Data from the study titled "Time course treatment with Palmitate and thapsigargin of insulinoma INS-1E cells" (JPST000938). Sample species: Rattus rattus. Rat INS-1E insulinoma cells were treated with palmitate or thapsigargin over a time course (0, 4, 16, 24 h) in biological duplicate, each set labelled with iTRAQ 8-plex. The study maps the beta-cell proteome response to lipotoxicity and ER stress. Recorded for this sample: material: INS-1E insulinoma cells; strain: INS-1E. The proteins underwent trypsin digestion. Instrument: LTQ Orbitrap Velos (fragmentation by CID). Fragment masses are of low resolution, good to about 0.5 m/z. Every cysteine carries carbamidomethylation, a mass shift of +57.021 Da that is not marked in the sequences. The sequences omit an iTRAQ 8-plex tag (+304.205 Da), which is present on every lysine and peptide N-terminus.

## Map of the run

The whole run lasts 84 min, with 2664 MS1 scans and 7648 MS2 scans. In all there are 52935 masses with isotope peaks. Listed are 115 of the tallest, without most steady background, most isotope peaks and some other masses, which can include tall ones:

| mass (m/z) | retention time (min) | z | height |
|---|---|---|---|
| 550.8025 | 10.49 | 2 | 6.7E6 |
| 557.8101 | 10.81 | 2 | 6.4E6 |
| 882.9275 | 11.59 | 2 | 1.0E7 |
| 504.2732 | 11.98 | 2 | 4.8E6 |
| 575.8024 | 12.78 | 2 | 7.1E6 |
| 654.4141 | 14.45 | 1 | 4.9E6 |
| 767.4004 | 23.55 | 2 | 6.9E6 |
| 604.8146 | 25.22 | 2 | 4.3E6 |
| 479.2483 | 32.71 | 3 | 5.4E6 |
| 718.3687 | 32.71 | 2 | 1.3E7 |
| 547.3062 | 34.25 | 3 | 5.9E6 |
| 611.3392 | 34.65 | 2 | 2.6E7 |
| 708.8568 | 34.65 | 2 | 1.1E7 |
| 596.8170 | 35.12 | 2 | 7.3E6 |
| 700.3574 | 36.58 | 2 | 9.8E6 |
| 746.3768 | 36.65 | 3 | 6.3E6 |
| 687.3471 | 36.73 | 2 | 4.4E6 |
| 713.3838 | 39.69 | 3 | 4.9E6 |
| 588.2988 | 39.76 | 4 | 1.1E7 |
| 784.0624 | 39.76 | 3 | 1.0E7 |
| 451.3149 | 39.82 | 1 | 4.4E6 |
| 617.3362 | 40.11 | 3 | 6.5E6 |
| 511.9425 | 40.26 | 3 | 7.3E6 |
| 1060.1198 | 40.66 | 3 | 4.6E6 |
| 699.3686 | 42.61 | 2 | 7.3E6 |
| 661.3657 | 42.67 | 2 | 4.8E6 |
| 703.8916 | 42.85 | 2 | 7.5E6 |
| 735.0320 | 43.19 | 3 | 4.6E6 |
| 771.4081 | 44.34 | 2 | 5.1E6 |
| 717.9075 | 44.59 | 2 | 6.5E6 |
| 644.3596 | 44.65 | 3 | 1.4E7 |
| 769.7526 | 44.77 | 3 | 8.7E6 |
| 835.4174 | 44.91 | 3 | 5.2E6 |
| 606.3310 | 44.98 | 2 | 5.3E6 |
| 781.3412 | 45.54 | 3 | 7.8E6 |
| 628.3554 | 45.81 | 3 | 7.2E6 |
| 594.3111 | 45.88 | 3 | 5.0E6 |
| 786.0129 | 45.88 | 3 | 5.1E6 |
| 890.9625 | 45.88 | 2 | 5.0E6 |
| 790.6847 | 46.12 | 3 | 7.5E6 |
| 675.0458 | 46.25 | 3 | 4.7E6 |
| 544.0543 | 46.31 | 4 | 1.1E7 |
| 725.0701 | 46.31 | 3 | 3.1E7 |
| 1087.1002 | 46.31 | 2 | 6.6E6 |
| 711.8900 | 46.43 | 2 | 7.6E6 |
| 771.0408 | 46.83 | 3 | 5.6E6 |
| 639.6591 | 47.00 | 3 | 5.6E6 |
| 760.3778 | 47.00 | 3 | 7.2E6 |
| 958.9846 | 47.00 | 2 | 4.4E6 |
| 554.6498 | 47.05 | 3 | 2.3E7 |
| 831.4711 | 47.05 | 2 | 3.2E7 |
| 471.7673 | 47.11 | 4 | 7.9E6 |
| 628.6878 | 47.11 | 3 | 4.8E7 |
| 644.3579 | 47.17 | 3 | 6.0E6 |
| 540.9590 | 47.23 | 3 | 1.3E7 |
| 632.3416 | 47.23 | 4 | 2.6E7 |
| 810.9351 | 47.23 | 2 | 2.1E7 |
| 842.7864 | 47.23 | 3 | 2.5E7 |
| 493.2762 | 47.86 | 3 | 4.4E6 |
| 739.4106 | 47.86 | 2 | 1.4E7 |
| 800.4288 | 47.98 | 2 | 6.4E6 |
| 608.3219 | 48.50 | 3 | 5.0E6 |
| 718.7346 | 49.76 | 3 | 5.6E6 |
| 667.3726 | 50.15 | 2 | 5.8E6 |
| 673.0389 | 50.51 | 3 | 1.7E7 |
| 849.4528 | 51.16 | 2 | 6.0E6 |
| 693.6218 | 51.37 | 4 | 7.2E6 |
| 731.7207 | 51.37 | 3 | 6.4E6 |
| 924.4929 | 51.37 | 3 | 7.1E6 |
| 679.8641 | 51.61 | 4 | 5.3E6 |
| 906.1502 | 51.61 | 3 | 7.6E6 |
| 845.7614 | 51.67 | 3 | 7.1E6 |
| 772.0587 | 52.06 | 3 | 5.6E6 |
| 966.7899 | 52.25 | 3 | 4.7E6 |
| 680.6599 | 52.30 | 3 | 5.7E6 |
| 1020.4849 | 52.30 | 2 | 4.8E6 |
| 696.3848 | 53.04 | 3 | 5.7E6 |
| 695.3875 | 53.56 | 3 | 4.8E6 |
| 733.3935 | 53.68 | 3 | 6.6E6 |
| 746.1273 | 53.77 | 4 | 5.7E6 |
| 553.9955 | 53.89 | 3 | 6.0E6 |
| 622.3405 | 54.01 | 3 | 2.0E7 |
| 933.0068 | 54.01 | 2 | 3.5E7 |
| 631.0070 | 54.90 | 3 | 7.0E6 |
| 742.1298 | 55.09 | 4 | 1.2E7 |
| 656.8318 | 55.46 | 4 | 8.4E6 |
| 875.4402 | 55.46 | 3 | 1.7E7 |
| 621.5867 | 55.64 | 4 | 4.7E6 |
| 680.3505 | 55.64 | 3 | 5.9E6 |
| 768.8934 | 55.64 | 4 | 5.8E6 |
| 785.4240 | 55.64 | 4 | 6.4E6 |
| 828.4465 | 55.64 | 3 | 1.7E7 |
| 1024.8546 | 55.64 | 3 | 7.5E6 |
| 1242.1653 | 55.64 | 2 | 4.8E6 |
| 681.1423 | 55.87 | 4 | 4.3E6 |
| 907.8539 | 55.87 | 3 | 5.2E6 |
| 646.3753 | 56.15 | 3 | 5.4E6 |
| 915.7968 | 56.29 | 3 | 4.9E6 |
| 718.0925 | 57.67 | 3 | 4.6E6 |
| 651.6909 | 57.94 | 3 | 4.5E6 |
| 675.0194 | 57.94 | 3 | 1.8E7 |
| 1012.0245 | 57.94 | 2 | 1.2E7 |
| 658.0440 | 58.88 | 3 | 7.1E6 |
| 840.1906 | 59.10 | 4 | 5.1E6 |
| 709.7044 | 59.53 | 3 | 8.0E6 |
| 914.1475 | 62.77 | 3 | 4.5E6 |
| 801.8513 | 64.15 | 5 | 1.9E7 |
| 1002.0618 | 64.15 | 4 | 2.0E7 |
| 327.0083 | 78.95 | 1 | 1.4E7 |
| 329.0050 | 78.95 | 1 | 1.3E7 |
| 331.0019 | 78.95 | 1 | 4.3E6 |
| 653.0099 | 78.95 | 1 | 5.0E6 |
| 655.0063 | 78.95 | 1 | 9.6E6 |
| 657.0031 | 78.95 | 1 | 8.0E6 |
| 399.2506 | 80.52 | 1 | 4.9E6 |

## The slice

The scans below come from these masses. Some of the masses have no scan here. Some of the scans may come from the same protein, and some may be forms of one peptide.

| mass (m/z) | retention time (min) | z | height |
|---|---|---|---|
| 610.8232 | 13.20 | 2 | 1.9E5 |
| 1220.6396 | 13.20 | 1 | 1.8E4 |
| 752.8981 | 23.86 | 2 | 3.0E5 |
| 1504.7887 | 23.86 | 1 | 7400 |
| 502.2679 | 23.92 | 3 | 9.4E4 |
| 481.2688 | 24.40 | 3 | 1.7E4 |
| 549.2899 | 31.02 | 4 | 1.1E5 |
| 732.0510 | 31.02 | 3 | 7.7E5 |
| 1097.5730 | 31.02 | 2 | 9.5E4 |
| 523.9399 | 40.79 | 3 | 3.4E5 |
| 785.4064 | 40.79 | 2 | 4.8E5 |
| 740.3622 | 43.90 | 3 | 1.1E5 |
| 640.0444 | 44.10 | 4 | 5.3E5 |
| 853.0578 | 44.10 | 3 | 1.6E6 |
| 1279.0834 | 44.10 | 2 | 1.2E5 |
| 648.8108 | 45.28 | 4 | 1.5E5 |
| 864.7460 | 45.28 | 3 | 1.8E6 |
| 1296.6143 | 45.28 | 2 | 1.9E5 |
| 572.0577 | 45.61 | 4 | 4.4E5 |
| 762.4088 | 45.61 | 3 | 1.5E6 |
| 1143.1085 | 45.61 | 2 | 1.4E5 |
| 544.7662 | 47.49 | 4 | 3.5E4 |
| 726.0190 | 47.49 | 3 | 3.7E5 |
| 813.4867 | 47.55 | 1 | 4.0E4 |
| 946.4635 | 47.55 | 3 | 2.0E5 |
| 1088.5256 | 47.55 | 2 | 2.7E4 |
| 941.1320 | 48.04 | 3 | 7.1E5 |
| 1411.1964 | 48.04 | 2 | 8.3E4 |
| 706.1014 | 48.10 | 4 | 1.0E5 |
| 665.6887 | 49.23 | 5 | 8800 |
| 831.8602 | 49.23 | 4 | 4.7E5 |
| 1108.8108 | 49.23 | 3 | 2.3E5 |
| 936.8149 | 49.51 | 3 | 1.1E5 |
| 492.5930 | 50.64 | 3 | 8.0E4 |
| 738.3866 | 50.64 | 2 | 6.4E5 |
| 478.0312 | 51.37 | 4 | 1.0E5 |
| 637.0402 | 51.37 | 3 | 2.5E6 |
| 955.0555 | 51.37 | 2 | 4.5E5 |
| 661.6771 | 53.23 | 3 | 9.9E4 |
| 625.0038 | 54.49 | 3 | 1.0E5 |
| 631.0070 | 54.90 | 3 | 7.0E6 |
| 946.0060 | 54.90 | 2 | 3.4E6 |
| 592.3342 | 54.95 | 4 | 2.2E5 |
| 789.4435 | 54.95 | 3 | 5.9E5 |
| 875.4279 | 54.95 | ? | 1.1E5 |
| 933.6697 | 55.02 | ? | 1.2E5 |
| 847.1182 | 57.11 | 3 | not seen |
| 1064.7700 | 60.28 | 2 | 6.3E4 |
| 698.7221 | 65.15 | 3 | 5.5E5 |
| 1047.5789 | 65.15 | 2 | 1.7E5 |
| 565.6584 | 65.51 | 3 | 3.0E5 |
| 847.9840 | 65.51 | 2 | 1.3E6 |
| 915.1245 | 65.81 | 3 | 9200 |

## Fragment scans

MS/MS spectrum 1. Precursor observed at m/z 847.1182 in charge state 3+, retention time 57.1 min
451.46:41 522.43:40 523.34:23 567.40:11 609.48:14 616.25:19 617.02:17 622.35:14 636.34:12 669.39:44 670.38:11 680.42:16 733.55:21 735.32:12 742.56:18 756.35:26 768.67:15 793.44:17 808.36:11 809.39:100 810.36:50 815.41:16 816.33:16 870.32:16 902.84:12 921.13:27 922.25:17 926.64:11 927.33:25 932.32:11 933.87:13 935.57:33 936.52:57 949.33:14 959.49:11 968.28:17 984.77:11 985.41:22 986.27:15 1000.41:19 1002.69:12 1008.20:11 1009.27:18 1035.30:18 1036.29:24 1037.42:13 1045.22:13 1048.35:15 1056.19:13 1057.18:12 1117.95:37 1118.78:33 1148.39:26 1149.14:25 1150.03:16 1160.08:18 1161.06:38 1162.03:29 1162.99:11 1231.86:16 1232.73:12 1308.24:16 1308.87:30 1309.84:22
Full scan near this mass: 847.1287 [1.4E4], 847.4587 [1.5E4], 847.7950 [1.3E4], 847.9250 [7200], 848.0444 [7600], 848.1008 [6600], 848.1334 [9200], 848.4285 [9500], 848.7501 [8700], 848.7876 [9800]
Fragment matches: 451.46 y1 +K; 522.43 y2 +A; 669.39 y3 +F; 756.35 y4 +S; 870.32 y5 +N; 985.41 y6 +D; 567.40 b2 +YV; 680.42 b3 +L; 809.39 b4 +E; 742.56 b10++; 1045.22 b16++; 609.48 b8-H2O++; 733.55 b10-H2O++; 670.38 y3 iso1; 810.36 b4 iso1; 986.27 y6 iso1
Sequences that fit:
1. YVLEPEISFTADNSFAK: secure
Source protein: UDP-glucose:glycoprotein glucosyltransferase 1 (Uggt1, Q9JLA3, Rattus norvegicus)

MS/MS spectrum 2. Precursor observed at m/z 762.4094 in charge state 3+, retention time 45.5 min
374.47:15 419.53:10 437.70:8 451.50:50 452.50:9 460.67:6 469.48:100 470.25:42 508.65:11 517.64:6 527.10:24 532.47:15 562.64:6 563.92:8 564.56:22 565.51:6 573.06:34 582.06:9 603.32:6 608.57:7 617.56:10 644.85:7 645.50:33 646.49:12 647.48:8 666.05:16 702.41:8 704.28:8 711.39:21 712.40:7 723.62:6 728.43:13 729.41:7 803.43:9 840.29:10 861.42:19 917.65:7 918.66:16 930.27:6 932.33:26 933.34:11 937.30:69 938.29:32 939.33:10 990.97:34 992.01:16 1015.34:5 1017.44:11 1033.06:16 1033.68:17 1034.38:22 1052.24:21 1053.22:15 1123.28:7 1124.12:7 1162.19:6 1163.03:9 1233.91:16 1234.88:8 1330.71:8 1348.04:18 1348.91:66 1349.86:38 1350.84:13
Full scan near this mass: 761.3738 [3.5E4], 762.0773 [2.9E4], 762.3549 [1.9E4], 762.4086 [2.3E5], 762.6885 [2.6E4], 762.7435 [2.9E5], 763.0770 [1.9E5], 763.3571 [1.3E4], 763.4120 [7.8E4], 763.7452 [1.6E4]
Fragment matches: 451.50 y1 +K; 564.56 y2 +I; 711.39 y3 +M[+15.9949]; 937.30 y5 +PE; 469.48 y5++; 527.10 y6++ +D; 562.64 y7++ +A; 419.53 b1 +N; 532.47 b2 +L; 645.50 b3 +L; 803.43 b5 +TG; 1033.68 b7 +ET; 517.64 b7++; 582.06 b8++ +E; 1233.91 b9 +A; 1348.91 b10 +D; 723.62 b11++ +P; 861.42 b13++ +EM[+15.9949]; 728.43 b4-H2O; 508.65 b7-H2O++; 573.06 b8-H2O++; 608.57 b9-H2O++; 1330.71 b10-H2O; 666.05 b10-H2O++; 617.56 b9++ or a3; 452.50 y1 iso1; 565.51 y2 iso1; 646.49 b3 iso1; 712.40 y3 iso1; 729.41 b4-H2O iso1; 938.29 y5 iso1; 1234.88 b9 iso1; 1349.86 b10 iso1
Sequences that fit:
1. NLLTGETEADPEM[+15.9949]IK: secure
Source protein: CLPTM1 regulator of GABA type A receptor forward trafficking (Clptm1, A0ABK0M049, Rattus norvegicus)

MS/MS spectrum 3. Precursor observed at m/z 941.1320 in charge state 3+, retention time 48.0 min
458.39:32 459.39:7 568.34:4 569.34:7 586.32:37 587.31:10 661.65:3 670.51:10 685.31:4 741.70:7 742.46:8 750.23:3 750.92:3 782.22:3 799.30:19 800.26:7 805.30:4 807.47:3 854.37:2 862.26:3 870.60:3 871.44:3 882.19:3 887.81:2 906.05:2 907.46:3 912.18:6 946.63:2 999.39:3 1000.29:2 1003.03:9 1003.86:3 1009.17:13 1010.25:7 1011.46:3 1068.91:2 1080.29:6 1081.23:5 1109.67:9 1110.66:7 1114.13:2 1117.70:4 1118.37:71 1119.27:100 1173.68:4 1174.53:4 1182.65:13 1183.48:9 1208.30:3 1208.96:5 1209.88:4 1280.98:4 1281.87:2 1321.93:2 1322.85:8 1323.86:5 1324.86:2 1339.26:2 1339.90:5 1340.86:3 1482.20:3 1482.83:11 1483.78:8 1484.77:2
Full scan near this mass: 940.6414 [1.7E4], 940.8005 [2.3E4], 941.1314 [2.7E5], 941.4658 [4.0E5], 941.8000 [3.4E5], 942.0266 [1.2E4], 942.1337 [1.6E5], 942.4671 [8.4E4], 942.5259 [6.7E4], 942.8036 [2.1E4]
Fragment matches: 458.39 y4; 586.32 y5 +Q; 685.31 y6 +V; 799.30 y7 +N; 670.51 y12++; 807.47 y14++ +NC; 1009.17 y18++; 805.30 b5; 1482.83 b11; 1118.37 b18++; 1182.65 b19++ +Q; 568.34 y5-H2O; 569.34 y5-NH3; 1003.03 b16-H2O++; 1109.67 b18-H2O++; 459.39 y4 iso1; 587.31 y5 iso1; 800.26 y7 iso1; 1483.78 b11 iso1
Sequences that fit:
1. ANSLDGFAQNCPQDSINVQPVSR: secure
Source protein: Similar to sphingosine kinase type 1-interacting protein (Predicted) (Sphkap, A6JWC2, Rattus norvegicus)

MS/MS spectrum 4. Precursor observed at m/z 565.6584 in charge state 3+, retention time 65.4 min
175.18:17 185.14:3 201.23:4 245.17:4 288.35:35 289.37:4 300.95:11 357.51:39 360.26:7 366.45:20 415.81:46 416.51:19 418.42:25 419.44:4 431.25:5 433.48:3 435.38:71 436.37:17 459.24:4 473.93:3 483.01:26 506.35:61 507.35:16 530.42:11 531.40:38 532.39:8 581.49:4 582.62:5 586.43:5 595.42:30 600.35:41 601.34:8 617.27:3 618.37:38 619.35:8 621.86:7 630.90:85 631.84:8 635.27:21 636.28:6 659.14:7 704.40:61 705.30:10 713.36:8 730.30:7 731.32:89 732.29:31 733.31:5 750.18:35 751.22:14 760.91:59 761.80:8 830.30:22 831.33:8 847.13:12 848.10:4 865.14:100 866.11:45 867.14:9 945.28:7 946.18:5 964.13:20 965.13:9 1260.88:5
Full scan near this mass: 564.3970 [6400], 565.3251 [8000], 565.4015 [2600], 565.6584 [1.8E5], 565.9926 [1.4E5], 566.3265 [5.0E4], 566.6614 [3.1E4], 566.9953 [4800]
Fragment matches: 175.18 y1 +R; 288.35 y2 +I; 435.38 y3 +F; 506.35 y4 +A; 635.27 y5 +E; 750.18 y6 +D; 865.14 y7 +D; 433.48 y7++; 483.01 y8++ +V; 582.62 y10++ +SL; 418.42 b1 +L; 531.40 b2 +L; 618.37 b3 +S; 731.32 b4 +L; 830.30 b5 +V; 595.42 b8++ +DDE; 630.90 b9++ +A; 704.40 b10++ +F; 760.91 b11++ +I; 617.27 y5-H2O; 600.35 b3-H2O; 713.36 b4-H2O; 586.43 b8-H2O++; 621.86 b9-H2O++; 366.45 b4++ or y6-H2O++; 419.44 b1 iso1; 436.37 y3 iso1; 507.35 y4 iso1; 532.39 b2 iso1; 601.34 b3-H2O iso1; 619.35 b3 iso1; 636.28 y5 iso1; 732.29 b4 iso1; 751.22 y6 iso1; 831.33 b5 iso1; 866.11 y7 iso1
Sequences that fit:
1. LLSLVDDEAFIR: secure
Source protein: Glycogen phosphorylase, brain form (Pygb, P53534, Rattus norvegicus)

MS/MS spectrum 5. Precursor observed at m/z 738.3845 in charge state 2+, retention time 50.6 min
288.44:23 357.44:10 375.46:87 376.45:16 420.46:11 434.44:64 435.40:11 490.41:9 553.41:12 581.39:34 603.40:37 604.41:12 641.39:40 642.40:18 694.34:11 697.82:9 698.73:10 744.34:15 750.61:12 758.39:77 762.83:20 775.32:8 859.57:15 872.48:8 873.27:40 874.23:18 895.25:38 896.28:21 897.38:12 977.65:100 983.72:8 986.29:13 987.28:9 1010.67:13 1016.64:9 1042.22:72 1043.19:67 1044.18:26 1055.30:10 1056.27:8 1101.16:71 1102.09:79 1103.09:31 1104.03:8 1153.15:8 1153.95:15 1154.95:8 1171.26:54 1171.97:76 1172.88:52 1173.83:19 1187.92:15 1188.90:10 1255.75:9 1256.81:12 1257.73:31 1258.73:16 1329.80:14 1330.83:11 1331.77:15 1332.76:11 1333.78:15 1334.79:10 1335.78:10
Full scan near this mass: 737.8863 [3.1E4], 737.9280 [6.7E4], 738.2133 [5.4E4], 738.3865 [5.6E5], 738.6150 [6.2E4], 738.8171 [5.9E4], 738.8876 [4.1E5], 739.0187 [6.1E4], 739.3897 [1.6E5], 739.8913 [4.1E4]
Fragment matches: 375.46 y3 +LSR; 490.41 y4 +D; 603.40 y5 +L; 895.25 y7 +YE; 1042.22 y8 +F; 434.44 b1 +E; 581.39 b2 +F; 744.34 b3 +Y; 873.27 b4 +E; 986.29 b5 +L; 553.41 a2; 376.45 y3 iso1; 435.40 b1 iso1; 604.41 y5 iso1; 874.23 b4 iso1; 896.28 y7 iso1; 987.28 b5 iso1
Sequences that fit:
1. EFYELDLSR: secure
Source protein: MAD2L1 binding protein (Mad2l1bp, A6JIT6, Rattus norvegicus)

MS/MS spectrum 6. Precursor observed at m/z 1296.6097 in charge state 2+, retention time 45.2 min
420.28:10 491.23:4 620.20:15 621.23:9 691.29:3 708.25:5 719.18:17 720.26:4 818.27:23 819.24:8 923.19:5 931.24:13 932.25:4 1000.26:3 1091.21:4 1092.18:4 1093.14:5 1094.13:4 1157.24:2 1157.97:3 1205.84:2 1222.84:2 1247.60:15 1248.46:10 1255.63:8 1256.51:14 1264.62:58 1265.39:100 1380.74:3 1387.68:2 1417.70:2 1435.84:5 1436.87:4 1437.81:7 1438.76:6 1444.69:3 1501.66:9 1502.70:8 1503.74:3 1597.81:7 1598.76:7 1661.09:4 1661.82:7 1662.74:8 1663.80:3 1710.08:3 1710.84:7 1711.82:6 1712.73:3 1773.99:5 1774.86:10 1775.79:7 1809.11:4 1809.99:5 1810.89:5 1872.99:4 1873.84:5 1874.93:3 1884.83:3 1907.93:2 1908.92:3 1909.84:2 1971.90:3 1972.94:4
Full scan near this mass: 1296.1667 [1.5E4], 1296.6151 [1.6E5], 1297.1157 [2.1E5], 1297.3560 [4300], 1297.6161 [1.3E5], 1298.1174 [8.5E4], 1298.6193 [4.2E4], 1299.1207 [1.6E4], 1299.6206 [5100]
Fragment matches: 708.25 y6; 923.19 y8 +SQ; 1387.68 y12; 1444.69 y13 +G; 1501.66 y14 +G; 1774.86 y16 +LC; 1873.84 y17 +V; 420.28 b1 +D; 491.23 b2 +A; 620.20 b3 +E; 719.18 b4 +V; 818.27 b5 +V; 931.24 b6 +L; 1884.83 b15; 1971.90 b16 +S; 1417.70 b11-H2O; 720.26 b4 iso1; 932.25 b6 iso1; 1502.70 y14 iso1; 1775.79 y16 iso1; 1874.93 y17 iso1
Sequences that fit:
1. DAEVVLCGGTESM[+15.9949]SQSPYSVR: secure
Source protein: 3-ketoacyl-CoA thiolase, mitochondrial (Acaa2, P13437, Rattus norvegicus)

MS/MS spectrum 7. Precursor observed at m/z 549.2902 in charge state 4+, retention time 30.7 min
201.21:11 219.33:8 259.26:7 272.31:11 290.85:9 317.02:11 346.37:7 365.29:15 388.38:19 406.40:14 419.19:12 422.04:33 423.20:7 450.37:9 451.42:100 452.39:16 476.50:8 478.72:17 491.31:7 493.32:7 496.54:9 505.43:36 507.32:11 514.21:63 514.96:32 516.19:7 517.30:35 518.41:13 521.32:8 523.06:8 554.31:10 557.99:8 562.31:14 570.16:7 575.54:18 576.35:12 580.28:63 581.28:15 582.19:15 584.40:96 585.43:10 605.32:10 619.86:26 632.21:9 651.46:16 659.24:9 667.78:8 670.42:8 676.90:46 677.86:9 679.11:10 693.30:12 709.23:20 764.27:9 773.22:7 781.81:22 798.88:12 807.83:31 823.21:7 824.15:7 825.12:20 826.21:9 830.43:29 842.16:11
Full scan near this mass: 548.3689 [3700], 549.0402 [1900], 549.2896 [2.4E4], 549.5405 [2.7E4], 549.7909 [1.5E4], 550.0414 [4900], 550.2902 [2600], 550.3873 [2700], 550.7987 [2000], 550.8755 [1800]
Fragment matches: 451.42 y1 +K; 580.28 y2 +E; 290.85 y2++; 709.23 y3 +E; 584.40 y8++; 619.86 y9++ +A; 676.90 y10++ +N; 830.43 y13++ +PPL; 406.40 b1 +T; 514.21 b7++; 557.99 b8++ +S; 807.83 b13++; 517.30 b2-H2O; 507.32 a2; 505.43 y6++ or b7-H2O++; 452.39 y1 iso1; 518.41 b2-H2O iso1; 581.28 y2 iso1
Sequences that fit:
1. TEPPLNASAGDQEEK: secure
Source protein: Hypoxia up-regulated protein 1 (Hyou1, Q63617, Rattus norvegicus)

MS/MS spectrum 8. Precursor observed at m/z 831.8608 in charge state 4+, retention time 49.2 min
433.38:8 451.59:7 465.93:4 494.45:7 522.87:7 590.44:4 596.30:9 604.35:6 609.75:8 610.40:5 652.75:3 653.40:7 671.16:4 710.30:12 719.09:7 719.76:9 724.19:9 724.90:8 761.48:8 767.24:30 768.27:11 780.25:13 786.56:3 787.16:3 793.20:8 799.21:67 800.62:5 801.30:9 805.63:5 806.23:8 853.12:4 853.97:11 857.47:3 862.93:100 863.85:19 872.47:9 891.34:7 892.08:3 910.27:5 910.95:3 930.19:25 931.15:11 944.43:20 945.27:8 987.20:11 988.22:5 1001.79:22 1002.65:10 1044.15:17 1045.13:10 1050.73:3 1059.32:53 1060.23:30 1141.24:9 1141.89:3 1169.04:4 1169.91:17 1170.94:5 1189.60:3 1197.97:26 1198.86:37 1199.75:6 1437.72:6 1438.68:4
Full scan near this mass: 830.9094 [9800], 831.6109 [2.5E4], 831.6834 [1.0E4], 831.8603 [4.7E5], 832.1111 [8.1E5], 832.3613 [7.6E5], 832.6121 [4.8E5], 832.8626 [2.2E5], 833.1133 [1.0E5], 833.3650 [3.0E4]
Fragment matches: 609.75 y11++; 724.19 y13++ +ND; 806.23 y14++ +Y; 862.93 y16++ +GG; 944.43 y17++ +Y; 1001.79 y18++ +D; 1059.32 y19++ +D; 1141.24 y20++ +Y; 1169.91 y21++ +G; 780.25 y21+++; 1197.97 y22++ +G; 799.21 y22+++; 872.47 y24+++ +GY; 596.30 b3 +GAY; 710.30 b5 +GG; 767.24 b6 +G; 930.19 b7 +Y; 987.20 b8 +G; 1044.15 b9 +G; 768.27 b6 iso1; 931.15 b7 iso1; 988.22 b8 iso1; 1045.13 b9 iso1
Sequences that fit:
1. GAYGGGYGGYDDYGGYNDGYGFGSDRFGR: secure
Source protein: Heterogeneous nuclear ribonucleoprotein H2 (Hnrnph2, Q6AY09, Rattus norvegicus)

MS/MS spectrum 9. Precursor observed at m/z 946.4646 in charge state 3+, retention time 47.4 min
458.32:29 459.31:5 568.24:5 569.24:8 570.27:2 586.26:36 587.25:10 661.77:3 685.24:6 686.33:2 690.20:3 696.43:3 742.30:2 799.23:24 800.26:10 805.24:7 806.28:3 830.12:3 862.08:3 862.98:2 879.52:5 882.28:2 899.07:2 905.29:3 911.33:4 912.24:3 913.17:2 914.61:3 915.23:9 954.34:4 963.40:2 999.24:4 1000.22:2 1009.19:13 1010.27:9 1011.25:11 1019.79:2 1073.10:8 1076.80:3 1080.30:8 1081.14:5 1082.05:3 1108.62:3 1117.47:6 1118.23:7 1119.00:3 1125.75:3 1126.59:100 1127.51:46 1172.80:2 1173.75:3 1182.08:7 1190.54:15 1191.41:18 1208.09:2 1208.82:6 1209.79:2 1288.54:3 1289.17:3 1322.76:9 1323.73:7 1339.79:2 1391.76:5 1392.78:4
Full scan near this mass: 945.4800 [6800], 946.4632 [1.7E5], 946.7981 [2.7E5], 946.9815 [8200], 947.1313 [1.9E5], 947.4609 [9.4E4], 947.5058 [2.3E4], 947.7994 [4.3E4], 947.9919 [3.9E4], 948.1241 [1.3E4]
Relative to scan 3, the neutral mass is about 16.00 Da heavier. Recurring here: that scan's b5, y4, y5, y6 and y7. Shifted by that mass, divided by the ion's charge: scan 3's b18++ to 1126.59.
Fragment matches: 458.32 y4; 586.26 y5 +Q; 685.24 y6 +V; 799.23 y7 +N; 879.52 y15++; 915.23 y16++ +A; 690.20 b4; 805.24 b5 +D; 1009.19 b7 +GF; 1080.30 b8 +A; 963.40 b15++; 1126.59 b18++ +INV; 1288.54 b21++ +QPV; 568.24 y5-H2O; 1191.41 b9-NH3; 1011.25 b16-H2O++ or b16-NH3++; 1190.54 b19++ or b9-H2O; 1322.76 b10 or b22-H2O++; 459.31 y4 iso1; 587.25 y5 iso1; 686.33 y6 iso1; 800.26 y7 iso1; 806.28 b5 iso1; 1010.27 b7 iso1; 1081.14 b8 iso1
Sequences that fit:
1. ANSLDGFAQNCP[+15.9949]QDSINVQPVSR: favoured
Source protein: Similar to sphingosine kinase type 1-interacting protein (Predicted) (Sphkap, A6JWC2, Rattus norvegicus), if the peptide is right

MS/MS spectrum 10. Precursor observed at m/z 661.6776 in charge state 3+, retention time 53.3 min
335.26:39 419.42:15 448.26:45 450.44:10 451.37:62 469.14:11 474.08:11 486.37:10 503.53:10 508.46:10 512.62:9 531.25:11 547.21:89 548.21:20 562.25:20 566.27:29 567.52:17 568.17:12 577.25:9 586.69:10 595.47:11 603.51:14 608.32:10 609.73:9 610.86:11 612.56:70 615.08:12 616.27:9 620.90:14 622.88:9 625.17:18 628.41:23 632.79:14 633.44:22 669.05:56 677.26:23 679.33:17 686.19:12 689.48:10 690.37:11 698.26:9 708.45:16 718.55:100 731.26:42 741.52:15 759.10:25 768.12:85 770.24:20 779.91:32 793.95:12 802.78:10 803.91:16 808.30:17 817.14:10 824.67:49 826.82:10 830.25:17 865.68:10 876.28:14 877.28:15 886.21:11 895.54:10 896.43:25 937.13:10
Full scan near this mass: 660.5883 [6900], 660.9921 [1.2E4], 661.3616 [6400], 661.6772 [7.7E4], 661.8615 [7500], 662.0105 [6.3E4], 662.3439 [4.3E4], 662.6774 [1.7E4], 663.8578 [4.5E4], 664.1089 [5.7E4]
Fragment matches: 335.26 y2 +CR; 448.26 y3 +L; 547.21 y4 +V; 808.30 b5; 512.62 b7++ +ES; 577.25 b8++ +E; 612.56 b9++ +A; 669.05 b10++ +L; 718.55 b11++ +V; 768.12 b12++ +V; 824.67 b13++ +L; 548.21 y4 iso1
Sequences that fit:
1. DM[+15.9949]ALGESEALVVLCR: secure
Source protein: URB1 ribosome biogenesis homolog (Urb1, D4A7S4, Rattus norvegicus)

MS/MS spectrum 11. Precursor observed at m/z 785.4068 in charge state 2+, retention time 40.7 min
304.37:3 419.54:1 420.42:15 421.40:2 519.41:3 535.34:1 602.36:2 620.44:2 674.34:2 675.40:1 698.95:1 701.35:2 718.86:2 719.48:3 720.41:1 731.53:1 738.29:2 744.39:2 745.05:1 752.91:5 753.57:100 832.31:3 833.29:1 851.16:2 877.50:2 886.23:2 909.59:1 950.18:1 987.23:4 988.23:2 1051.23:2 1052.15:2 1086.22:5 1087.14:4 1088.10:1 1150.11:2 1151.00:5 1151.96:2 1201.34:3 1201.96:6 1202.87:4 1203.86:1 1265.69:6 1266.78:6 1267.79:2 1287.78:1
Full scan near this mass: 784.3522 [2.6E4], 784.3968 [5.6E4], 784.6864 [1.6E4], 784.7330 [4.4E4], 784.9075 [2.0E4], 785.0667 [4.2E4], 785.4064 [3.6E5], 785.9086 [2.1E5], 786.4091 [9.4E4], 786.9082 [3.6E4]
Fragment matches: 304.37 y2 +ER; 420.42 b1 +D; 519.41 b2 +V; 719.48 b4 +TV; 421.40 b1 iso1
Sequences that fit:
1. DVTVLSM[+15.9949]AEER: secure
Source protein: Zinc finger protein 638 (Zfp638, A0ABK0LYF2, Rattus norvegicus)

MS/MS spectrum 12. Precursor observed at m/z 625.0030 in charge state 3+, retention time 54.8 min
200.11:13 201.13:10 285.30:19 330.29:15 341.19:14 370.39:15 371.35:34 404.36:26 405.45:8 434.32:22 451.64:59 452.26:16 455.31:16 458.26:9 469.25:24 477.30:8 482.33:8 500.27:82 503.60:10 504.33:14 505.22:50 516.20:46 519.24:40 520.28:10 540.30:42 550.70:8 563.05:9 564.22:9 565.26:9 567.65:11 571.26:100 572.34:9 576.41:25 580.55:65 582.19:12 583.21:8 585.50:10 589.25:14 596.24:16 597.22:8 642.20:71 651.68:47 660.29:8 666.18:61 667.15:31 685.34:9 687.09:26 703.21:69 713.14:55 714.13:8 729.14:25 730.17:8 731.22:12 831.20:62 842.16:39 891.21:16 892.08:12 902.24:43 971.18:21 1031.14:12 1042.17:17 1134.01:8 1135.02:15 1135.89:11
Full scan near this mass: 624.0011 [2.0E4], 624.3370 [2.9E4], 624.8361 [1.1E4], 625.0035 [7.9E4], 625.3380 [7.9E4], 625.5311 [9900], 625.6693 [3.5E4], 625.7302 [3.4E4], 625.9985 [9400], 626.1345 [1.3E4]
Fragment matches: -
Sequences that fit: unidentified

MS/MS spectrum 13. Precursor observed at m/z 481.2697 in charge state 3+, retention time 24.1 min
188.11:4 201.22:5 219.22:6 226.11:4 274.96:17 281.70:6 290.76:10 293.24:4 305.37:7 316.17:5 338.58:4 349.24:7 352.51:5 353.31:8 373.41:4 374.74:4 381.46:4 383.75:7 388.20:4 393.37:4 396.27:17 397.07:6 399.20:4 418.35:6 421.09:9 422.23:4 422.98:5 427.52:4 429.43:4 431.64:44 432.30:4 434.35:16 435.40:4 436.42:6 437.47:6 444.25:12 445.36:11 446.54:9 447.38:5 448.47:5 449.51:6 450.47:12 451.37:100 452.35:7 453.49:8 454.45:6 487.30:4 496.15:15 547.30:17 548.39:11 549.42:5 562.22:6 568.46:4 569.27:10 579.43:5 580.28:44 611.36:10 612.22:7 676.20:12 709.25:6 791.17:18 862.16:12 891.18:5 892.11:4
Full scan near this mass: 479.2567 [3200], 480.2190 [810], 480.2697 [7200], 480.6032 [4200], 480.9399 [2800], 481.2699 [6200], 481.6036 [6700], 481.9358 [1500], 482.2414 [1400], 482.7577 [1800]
Fragment matches: 451.37 y1 +K; 580.28 y2 +E; 290.76 y2++; 383.75 y4++ +DA; 547.30 b2 +EI; 676.20 b3 +E; 791.17 b4 +D; 396.27 b4++; 862.16 b5 +A; 431.64 b5++; 434.35 b1 or y1-NH3; 452.35 y1 iso1
Sequences that fit:
1. EIEDAEK: uncertain
2. ELEDAEK: uncertain
Source protein: Adenosylhomocysteinase-like 1 (Ahcyl1, A0A8L2UQN5, Rattus norvegicus)

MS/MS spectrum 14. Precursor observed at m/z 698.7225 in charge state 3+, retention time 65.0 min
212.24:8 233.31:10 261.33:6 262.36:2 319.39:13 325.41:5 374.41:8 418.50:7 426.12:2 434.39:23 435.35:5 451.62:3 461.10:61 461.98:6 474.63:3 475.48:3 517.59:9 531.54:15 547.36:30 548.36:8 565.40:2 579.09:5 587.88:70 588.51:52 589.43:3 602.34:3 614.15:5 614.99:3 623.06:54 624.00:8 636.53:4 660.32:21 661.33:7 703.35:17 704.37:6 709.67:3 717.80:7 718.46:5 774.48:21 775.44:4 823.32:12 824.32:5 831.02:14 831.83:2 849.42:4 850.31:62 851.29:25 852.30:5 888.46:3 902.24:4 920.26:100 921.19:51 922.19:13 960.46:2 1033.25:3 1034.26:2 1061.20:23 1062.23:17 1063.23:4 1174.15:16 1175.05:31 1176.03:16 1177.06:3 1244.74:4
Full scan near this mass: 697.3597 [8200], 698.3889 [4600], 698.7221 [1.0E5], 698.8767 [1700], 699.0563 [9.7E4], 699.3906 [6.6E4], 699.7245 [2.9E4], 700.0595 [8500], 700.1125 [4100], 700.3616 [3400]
Fragment matches: 319.39 y3 +GSR; 434.39 y4 +D; 547.36 y5 +I; 660.32 y6 +L; 823.32 y7 +Y; 920.26 y8 +P; 461.10 y8++; 517.59 y9++ +L; 1244.74 y11 +PN; 623.06 y11++; 703.35 b4; 850.31 b5 +F; 531.54 b7++ +PN; 587.88 b8++ +L; 636.53 b9++ +P; 774.48 b11++ +YL; 831.02 b12++ +I; 888.46 b13++ +D; 960.46 b15++ +GS; 435.35 y4 iso1; 548.36 y5 iso1; 661.33 y6 iso1; 704.37 b4 iso1; 824.32 y7 iso1; 851.29 b5 iso1; 921.19 y8 iso1
Sequences that fit:
1. LGLDFPNLPYLIDGSR: secure
Source protein: Glutathione S-transferase Mu 1 (Gstm1, P04905, Rattus norvegicus)

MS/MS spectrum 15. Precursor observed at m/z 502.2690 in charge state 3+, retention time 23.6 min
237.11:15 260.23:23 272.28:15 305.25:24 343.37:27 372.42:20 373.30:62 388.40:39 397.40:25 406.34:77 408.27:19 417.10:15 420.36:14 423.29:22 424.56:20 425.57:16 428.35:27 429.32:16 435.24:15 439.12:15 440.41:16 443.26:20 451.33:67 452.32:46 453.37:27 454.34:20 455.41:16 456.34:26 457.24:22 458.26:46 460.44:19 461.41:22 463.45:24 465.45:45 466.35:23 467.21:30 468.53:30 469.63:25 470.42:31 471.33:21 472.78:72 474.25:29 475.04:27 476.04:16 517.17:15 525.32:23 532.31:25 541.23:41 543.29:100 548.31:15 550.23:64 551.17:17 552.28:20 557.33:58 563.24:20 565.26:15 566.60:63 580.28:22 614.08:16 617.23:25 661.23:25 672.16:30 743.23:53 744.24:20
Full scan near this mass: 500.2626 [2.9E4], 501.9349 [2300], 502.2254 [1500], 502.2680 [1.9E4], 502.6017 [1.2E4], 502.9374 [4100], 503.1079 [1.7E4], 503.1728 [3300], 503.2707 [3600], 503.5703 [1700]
Fragment matches: 373.30 y3 +TPR; 543.29 y5 +GL; 672.16 y6 +E; 743.23 y7 +A; 372.42 y7++; 458.26 y9++ +N[+0.9840]G; 550.23 y11++ +PS; 406.34 b1 +T; 566.60 b9++; 472.78 b7-H2O++; 272.28 y2 or y5++; 744.24 y7 iso1
Sequences that fit:
1. TPSN[+0.9840]GAEGLTPR: probable
Source protein: Cell division cycle 5-like protein (Cdc5l, O08837, Rattus norvegicus)

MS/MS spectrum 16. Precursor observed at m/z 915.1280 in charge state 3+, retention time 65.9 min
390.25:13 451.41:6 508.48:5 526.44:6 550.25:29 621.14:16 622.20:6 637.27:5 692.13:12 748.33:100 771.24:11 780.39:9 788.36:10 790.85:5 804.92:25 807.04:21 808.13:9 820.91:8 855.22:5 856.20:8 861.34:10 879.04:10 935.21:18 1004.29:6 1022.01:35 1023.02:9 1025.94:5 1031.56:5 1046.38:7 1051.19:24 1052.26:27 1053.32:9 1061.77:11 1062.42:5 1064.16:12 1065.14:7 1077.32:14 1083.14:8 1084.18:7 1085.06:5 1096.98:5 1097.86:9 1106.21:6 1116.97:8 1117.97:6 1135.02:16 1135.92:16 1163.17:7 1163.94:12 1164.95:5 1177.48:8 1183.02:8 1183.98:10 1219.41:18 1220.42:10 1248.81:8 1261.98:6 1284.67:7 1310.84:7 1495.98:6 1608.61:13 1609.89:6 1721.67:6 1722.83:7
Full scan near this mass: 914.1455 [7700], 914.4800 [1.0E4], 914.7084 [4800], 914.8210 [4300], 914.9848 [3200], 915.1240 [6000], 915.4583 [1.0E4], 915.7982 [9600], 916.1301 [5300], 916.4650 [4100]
Fragment matches: 550.25 y4; 621.14 y5 +A; 692.13 y6 +A; 807.04 y7 +D; 935.21 y8 +Q; 1022.01 y9 +S; 790.85 y14++; 1163.94 y20++; 788.36 b4; 748.33 b10++; 1608.61 b11 +I; 804.92 b11++; 1721.67 b12 +L; 861.34 b12++; 1061.77 b16++; 1097.86 b17++ +A; 1177.48 b18++ +C; 1004.29 y9-H2O; 1025.94 y18-H2O++; 771.24 b4-NH3; 1046.38 b6-H2O; 390.25 a1 or y3; 622.20 y5 iso1; 808.13 y7 iso1; 1023.02 y9 iso1; 1722.83 b12 iso1
Sequences that fit:
1. IEQLFEVM[+15.9949]NAILSQDAACSQR: secure
Source protein: DNA-dependent protein kinase catalytic subunit (Prkdc, D3ZTN0, Rattus norvegicus)

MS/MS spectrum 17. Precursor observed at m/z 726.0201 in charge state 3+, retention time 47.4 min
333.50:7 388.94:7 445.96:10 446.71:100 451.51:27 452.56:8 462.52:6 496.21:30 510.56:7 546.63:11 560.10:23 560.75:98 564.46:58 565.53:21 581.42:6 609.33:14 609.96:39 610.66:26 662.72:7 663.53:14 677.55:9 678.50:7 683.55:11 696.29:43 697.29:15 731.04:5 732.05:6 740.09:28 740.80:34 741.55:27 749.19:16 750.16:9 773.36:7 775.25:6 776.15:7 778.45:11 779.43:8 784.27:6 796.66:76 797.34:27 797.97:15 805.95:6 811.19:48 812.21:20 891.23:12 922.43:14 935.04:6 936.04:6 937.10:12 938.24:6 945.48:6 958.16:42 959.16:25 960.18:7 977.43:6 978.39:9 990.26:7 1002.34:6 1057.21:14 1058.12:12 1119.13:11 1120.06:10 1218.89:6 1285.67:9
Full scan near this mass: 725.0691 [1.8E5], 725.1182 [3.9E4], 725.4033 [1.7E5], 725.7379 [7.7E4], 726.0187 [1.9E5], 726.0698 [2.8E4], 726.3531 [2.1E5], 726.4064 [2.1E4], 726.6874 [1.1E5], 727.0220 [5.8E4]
Fragment matches: 609.33 y5; 696.29 y6 +S; 811.19 y7 +D; 958.16 y8 +F; 1057.21 y9 +V; 1285.67 y11 +VE; 776.15 b4; 891.23 b5 +D; 446.71 b5++; 990.26 b6 +V; 496.21 b6++; 560.75 b7++ +E; 609.96 b8++ +V; 683.55 b9++ +F; 740.80 b10++ +D; 784.27 b11++ +S; 922.43 b13++ +FE; 775.25 b11-H2O++; 697.29 y6 iso1; 812.21 y7 iso1; 959.16 y8 iso1; 1058.12 y9 iso1
Sequences that fit:
1. RGEEDVEVFDSFEGTR: secure
Source protein: FAST kinase domains 5 (Fastkd5, A0A8I6AAM0, Rattus norvegicus)

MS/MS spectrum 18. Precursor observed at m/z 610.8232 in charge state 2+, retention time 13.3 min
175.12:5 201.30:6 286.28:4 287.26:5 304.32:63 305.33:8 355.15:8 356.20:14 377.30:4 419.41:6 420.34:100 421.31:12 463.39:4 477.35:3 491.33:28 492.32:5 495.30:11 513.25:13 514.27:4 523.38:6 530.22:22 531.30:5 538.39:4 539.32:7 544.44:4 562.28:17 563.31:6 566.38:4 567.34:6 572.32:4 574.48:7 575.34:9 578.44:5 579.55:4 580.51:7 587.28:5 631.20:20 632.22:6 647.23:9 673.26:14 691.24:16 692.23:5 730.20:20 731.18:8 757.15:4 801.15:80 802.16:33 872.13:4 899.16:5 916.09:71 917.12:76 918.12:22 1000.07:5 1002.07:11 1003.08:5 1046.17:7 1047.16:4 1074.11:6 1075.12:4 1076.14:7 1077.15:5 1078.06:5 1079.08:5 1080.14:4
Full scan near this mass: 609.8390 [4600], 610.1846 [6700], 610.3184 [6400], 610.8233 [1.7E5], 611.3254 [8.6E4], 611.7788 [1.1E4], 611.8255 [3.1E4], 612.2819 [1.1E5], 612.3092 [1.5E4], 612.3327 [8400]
Fragment matches: 175.12 y1 +R; 304.32 y2 +E; 530.22 y4 +PE; 631.20 y5 +T; 730.20 y6 +V; 801.15 y7 +A; 420.34 b1 +D; 491.33 b2 +A; 691.24 b4 +VT; 917.12 b6 +PE; 513.25 y4-NH3; 572.32 b3-H2O; 673.26 b4-H2O; 562.28 a3; 421.31 b1 iso1; 492.32 b2 iso1; 514.27 y4-NH3 iso1; 531.30 y4 iso1; 632.22 y5 iso1; 692.23 b4 iso1; 731.18 y6 iso1; 802.16 y7 iso1; 918.12 b6 iso1
Sequences that fit:
1. DAVTPEER: secure
Source protein: Cyanocobalamin reductase / alkylcobalamin dealkylase (Mmachc, A0ABK0L018, Rattus norvegicus)

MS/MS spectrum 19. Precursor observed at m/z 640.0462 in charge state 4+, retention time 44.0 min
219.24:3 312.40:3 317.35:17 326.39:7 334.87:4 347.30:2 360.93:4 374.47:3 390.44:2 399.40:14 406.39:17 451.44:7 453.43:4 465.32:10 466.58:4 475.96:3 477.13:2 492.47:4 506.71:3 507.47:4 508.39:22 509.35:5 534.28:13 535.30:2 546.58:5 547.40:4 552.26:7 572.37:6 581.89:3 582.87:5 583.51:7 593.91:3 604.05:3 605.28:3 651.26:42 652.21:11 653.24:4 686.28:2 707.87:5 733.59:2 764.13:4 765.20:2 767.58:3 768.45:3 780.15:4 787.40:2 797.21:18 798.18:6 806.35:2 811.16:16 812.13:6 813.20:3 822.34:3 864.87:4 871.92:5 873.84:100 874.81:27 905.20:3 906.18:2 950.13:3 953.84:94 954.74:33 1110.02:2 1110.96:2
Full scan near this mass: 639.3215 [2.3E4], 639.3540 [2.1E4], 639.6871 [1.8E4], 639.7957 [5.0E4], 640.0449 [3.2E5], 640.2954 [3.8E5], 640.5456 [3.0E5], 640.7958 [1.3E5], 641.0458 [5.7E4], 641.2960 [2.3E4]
Fragment matches: 451.44 y1 +K; 508.39 y2 +G; 797.21 y4 +CE; 399.40 y4++; 686.28 y9++; 873.84 y12++ +PDY; 953.84 y13++ +C; 465.32 b1 +C; 552.26 b2 +S; 811.16 b4 +VC; 406.39 b4++; 534.28 b2-H2O; 651.26 b3 or b8++; 509.35 y2 iso1; 535.30 b2-H2O iso1; 798.18 y4 iso1; 812.13 b4 iso1
Sequences that fit:
1. CSVCPDYDLCSVCEGK: secure
Source protein: Sequestosome-1 (Sqstm1, O08623, Rattus norvegicus)

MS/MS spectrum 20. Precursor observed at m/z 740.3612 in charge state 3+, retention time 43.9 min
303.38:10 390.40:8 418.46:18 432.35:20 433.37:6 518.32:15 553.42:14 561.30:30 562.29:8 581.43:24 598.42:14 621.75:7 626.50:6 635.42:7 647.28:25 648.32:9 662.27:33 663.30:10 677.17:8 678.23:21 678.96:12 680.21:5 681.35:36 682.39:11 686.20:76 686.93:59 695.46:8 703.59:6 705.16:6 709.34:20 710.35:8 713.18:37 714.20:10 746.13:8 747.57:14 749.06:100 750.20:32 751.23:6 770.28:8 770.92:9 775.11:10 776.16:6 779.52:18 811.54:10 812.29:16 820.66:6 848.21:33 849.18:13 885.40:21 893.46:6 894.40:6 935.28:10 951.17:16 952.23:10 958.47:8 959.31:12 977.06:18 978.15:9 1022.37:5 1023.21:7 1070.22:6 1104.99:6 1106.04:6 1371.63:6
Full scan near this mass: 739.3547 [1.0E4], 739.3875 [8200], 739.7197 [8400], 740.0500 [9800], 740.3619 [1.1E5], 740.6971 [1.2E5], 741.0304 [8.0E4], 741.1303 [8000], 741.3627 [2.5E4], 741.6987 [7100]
Fragment matches: 432.35 y3 +EQR; 561.30 y4 +E; 662.27 y5 +T; 749.06 y6 +S; 848.21 y7 +V; 418.46 b1 +L; 581.43 b2 +Y; 709.34 b3 +Q; 621.75 b7++; 1371.63 b8 +E; 686.20 b8++; 779.52 b10++ +VS; 894.40 b12++ +TE; 1023.21 b14++ +EQ; 770.28 b10-H2O++; 885.40 b12-H2O++; 390.40 a1; 681.35 a3; 553.42 y9++ or a2; 959.31 b13++ or y8-H2O; 433.37 y3 iso1; 562.29 y4 iso1; 663.30 y5 iso1; 710.35 b3 iso1; 750.20 y6 iso1; 849.18 y7 iso1
Sequences that fit:
1. LYQP[+15.9949]EYQEVSTEEQR: favoured
Source protein: Hypoxia up-regulated protein 1 (Hyou1, Q63617, Rattus norvegicus), if the peptide is right

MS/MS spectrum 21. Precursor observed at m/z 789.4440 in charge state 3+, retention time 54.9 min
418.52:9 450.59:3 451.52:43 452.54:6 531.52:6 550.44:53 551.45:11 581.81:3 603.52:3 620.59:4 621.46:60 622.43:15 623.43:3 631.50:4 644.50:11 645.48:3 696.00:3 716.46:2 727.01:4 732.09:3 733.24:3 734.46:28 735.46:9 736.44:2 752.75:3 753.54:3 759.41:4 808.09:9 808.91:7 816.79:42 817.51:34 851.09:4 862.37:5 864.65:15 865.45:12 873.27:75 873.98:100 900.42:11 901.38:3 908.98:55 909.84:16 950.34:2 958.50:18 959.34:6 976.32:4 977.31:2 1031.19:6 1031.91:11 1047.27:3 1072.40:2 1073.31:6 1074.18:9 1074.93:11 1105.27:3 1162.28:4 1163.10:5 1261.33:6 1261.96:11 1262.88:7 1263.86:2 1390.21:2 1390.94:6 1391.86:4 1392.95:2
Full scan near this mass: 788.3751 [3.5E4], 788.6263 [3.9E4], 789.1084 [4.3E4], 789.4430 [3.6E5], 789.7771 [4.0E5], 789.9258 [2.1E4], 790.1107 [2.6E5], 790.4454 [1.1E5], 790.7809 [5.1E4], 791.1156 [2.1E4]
Fragment matches: 451.52 y1 +K; 550.44 y2 +V; 621.46 y3 +A; 734.46 y4 +L; 418.52 b1 +L; 531.52 b2 +L; 644.50 b3 +L; 759.41 b4 +D; 581.81 b7++ +CQD; 1261.96 b8 +V; 631.50 b8++; 1390.94 b9 +E; 696.00 b9++; 816.79 b11++ +NQ; 873.27 b12++ +L; 908.98 b13++ +A; 808.09 b11-H2O++; 864.65 b12-H2O++; 900.42 b13-H2O++ or b13-NH3++; 958.50 b14++ or y6-H2O; 452.54 y1 iso1; 551.45 y2 iso1; 622.43 y3 iso1; 645.48 b3 iso1; 735.46 y4 iso1; 1262.88 b8 iso1; 1391.86 b9 iso1
Sequences that fit:
1. LLLDCQDVENQLAVK: secure
Source protein: Nesprin-2 (Syne2, A0A8I5ZNW6, Rattus norvegicus)

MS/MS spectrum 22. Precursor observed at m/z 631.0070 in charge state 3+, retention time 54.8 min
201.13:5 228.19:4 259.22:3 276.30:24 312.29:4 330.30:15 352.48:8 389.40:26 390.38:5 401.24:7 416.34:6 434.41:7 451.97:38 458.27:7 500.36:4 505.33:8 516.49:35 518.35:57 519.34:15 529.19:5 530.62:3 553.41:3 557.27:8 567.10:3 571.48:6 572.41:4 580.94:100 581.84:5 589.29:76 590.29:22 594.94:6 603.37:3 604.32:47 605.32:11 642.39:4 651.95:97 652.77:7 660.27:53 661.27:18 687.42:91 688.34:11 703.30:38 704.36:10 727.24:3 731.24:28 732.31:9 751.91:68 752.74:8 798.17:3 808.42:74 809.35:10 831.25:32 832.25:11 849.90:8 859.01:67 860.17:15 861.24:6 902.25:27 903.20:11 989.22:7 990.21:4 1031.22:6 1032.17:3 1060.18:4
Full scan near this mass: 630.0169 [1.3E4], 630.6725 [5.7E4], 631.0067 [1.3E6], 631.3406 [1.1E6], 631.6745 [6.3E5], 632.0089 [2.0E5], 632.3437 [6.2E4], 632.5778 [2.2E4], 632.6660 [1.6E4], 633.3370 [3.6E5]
Fragment matches: 276.30 y2 +TR; 389.40 y3 +I; 518.35 y4 +E; 589.29 y5 +A; 660.27 y6 +A; 731.24 y7 +A; 530.62 y10++ +AEE; 594.94 y11++ +Q; 505.33 b2 +EA; 604.32 b3 +V; 703.30 b4 +V; 831.25 b5 +Q; 902.25 b6 +A; 516.49 b7++ +E; 580.94 b8++ +E; 651.95 b10++ +AA; 687.42 b11++ +A; 751.91 b12++ +E; 808.42 b13++ +I; 859.01 b14++ +T; 849.90 b14-H2O++; 390.38 y3 iso1; 519.34 y4 iso1; 590.29 y5 iso1; 605.32 b3 iso1; 661.27 y6 iso1; 704.36 b4 iso1; 732.31 y7 iso1; 832.25 b5 iso1; 903.20 b6 iso1
Sequences that fit:
1. EAVVQAEEAAAEITR: secure
Source protein: Nucleolar protein 56 (Nop56, F7FCF9, Rattus norvegicus)

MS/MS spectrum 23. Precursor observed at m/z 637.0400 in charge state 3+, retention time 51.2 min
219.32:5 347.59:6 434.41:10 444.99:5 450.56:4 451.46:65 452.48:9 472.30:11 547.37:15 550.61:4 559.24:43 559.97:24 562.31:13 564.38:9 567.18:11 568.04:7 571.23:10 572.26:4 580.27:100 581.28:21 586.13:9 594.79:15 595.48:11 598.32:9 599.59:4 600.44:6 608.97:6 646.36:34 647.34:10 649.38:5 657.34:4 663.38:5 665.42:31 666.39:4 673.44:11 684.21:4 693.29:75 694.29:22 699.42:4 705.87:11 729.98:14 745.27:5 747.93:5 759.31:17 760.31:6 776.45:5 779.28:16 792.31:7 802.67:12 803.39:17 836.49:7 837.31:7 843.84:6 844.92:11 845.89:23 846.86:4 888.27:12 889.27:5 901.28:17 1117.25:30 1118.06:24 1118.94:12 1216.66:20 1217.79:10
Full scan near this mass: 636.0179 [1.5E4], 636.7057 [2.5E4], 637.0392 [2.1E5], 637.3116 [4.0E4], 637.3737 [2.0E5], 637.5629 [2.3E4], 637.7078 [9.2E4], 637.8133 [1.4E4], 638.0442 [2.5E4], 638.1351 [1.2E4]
Fragment matches: 451.46 y1 +K; 580.27 y2 +E; 693.29 y3 +L; 792.31 y4 +V; 547.37 b2 +EI; 646.36 b3 +V; 759.31 b4 +L; 559.24 b7++ +END; 1216.66 b8 +V; 608.97 b8++; 665.42 b9++ +L; 562.31 y2-H2O; 434.41 b1 or y1-NH3; 452.48 y1 iso1; 581.28 y2 iso1; 647.34 b3 iso1; 694.29 y3 iso1; 760.31 b4 iso1; 1217.79 b8 iso1
Sequences that fit:
1. EIVLENDVLEK: secure
Source protein: E3 ubiquitin-protein ligase listerin (Ltn1, F1M9Q3, Rattus norvegicus)

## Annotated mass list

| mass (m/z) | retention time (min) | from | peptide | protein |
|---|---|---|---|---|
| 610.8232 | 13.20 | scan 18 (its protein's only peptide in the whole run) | DAVTPEER | Mmachc (rests on one peptide) |
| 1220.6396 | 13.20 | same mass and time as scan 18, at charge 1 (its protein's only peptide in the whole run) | DAVTPEER | Mmachc (rests on one peptide) |
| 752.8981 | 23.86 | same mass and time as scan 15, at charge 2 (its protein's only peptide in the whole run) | TPSN[+0.9840]GAEGLTPR | Cdc5l (rests on one peptide) |
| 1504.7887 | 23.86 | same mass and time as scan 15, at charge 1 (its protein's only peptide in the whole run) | TPSN[+0.9840]GAEGLTPR | Cdc5l (rests on one peptide) |
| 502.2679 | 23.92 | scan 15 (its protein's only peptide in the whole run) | TPSN[+0.9840]GAEGLTPR | Cdc5l (rests on one peptide) |
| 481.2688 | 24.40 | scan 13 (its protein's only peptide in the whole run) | EIEDAEK (I or L uncertain) | Ahcyl1 (rests on one peptide) |
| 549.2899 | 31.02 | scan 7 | TEPPLNASAGDQEEK | Hyou1 |
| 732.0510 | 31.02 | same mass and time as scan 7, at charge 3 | TEPPLNASAGDQEEK | Hyou1 |
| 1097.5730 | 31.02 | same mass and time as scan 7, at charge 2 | TEPPLNASAGDQEEK | Hyou1 |
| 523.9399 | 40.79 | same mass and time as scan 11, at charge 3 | DVTVLSM[+15.9949]AEER | Zfp638 |
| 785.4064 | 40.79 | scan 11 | DVTVLSM[+15.9949]AEER | Zfp638 |
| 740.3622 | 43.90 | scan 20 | LYQP[+15.9949]EYQEVSTEEQR (uncertain) | Hyou1, if the peptide is right |
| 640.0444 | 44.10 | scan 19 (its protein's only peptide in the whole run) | CSVCPDYDLCSVCEGK | Sqstm1 (rests on one peptide) |
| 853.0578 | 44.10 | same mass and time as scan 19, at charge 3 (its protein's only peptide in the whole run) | CSVCPDYDLCSVCEGK | Sqstm1 (rests on one peptide) |
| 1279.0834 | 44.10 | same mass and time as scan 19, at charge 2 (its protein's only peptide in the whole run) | CSVCPDYDLCSVCEGK | Sqstm1 (rests on one peptide) |
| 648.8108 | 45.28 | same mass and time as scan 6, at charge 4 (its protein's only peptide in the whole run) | DAEVVLCGGTESM[+15.9949]SQSPYSVR | Acaa2 (rests on one peptide) |
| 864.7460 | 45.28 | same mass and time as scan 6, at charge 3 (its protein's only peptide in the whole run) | DAEVVLCGGTESM[+15.9949]SQSPYSVR | Acaa2 (rests on one peptide) |
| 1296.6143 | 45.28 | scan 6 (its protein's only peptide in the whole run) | DAEVVLCGGTESM[+15.9949]SQSPYSVR | Acaa2 (rests on one peptide) |
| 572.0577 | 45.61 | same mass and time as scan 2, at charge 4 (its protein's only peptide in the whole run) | NLLTGETEADPEM[+15.9949]IK | Clptm1 (rests on one peptide) |
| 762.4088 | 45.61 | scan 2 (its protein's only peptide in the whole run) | NLLTGETEADPEM[+15.9949]IK | Clptm1 (rests on one peptide) |
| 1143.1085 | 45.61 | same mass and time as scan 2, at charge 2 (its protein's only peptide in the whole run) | NLLTGETEADPEM[+15.9949]IK | Clptm1 (rests on one peptide) |
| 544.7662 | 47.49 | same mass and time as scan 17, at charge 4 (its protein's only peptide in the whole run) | RGEEDVEVFDSFEGTR | Fastkd5 (rests on one peptide) |
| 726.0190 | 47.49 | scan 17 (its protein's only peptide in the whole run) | RGEEDVEVFDSFEGTR | Fastkd5 (rests on one peptide) |
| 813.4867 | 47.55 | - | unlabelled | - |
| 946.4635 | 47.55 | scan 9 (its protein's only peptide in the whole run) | ANSLDGFAQNCP[+15.9949]QDSINVQPVSR (uncertain) | Sphkap, if the peptide is right (rests on one peptide) |
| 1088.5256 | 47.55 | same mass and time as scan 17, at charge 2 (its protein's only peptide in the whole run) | RGEEDVEVFDSFEGTR | Fastkd5 (rests on one peptide) |
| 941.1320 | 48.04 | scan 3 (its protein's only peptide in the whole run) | ANSLDGFAQNCPQDSINVQPVSR | Sphkap (rests on one peptide) |
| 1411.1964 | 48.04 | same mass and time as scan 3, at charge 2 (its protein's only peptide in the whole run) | ANSLDGFAQNCPQDSINVQPVSR | Sphkap (rests on one peptide) |
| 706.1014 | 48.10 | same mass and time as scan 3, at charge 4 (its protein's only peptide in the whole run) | ANSLDGFAQNCPQDSINVQPVSR | Sphkap (rests on one peptide) |
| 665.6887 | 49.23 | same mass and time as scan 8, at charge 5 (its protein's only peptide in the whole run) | GAYGGGYGGYDDYGGYNDGYGFGSDRFGR | Hnrnph2 (rests on one peptide) |
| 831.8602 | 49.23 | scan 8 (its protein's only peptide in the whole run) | GAYGGGYGGYDDYGGYNDGYGFGSDRFGR | Hnrnph2 (rests on one peptide) |
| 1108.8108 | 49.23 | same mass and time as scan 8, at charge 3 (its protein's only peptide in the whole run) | GAYGGGYGGYDDYGGYNDGYGFGSDRFGR | Hnrnph2 (rests on one peptide) |
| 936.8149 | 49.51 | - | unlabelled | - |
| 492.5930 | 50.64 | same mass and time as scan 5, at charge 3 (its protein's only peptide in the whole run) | EFYELDLSR | Mad2l1bp (rests on one peptide) |
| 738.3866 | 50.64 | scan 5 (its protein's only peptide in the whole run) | EFYELDLSR | Mad2l1bp (rests on one peptide) |
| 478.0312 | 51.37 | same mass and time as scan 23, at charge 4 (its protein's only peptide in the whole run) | EIVLENDVLEK | Ltn1 (rests on one peptide) |
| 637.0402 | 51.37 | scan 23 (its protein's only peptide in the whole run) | EIVLENDVLEK | Ltn1 (rests on one peptide) |
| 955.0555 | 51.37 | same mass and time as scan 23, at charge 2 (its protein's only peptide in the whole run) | EIVLENDVLEK | Ltn1 (rests on one peptide) |
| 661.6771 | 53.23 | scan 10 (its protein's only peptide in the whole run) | DM[+15.9949]ALGESEALVVLCR | Urb1 (rests on one peptide) |
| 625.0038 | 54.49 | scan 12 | unlabelled | - |
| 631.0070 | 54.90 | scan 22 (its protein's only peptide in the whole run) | EAVVQAEEAAAEITR | Nop56 (rests on one peptide) |
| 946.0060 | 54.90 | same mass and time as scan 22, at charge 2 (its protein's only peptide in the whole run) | EAVVQAEEAAAEITR | Nop56 (rests on one peptide) |
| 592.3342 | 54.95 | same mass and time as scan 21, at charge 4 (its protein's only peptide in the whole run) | LLLDCQDVENQLAVK | Syne2 (rests on one peptide) |
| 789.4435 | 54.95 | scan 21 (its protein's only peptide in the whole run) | LLLDCQDVENQLAVK | Syne2 (rests on one peptide) |
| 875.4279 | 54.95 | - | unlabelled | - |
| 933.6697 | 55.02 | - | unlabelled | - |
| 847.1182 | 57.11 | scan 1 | YVLEPEISFTADNSFAK | Uggt1 |
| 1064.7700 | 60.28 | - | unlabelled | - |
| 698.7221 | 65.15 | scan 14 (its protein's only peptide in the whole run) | LGLDFPNLPYLIDGSR | Gstm1 (rests on one peptide) |
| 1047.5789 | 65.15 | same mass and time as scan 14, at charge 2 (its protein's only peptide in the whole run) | LGLDFPNLPYLIDGSR | Gstm1 (rests on one peptide) |
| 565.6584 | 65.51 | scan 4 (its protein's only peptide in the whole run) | LLSLVDDEAFIR | Pygb (rests on one peptide) |
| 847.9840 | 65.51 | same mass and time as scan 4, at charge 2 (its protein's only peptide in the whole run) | LLSLVDDEAFIR | Pygb (rests on one peptide) |
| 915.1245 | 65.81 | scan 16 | IEQLFEVM[+15.9949]NAILSQDAACSQR | Prkdc |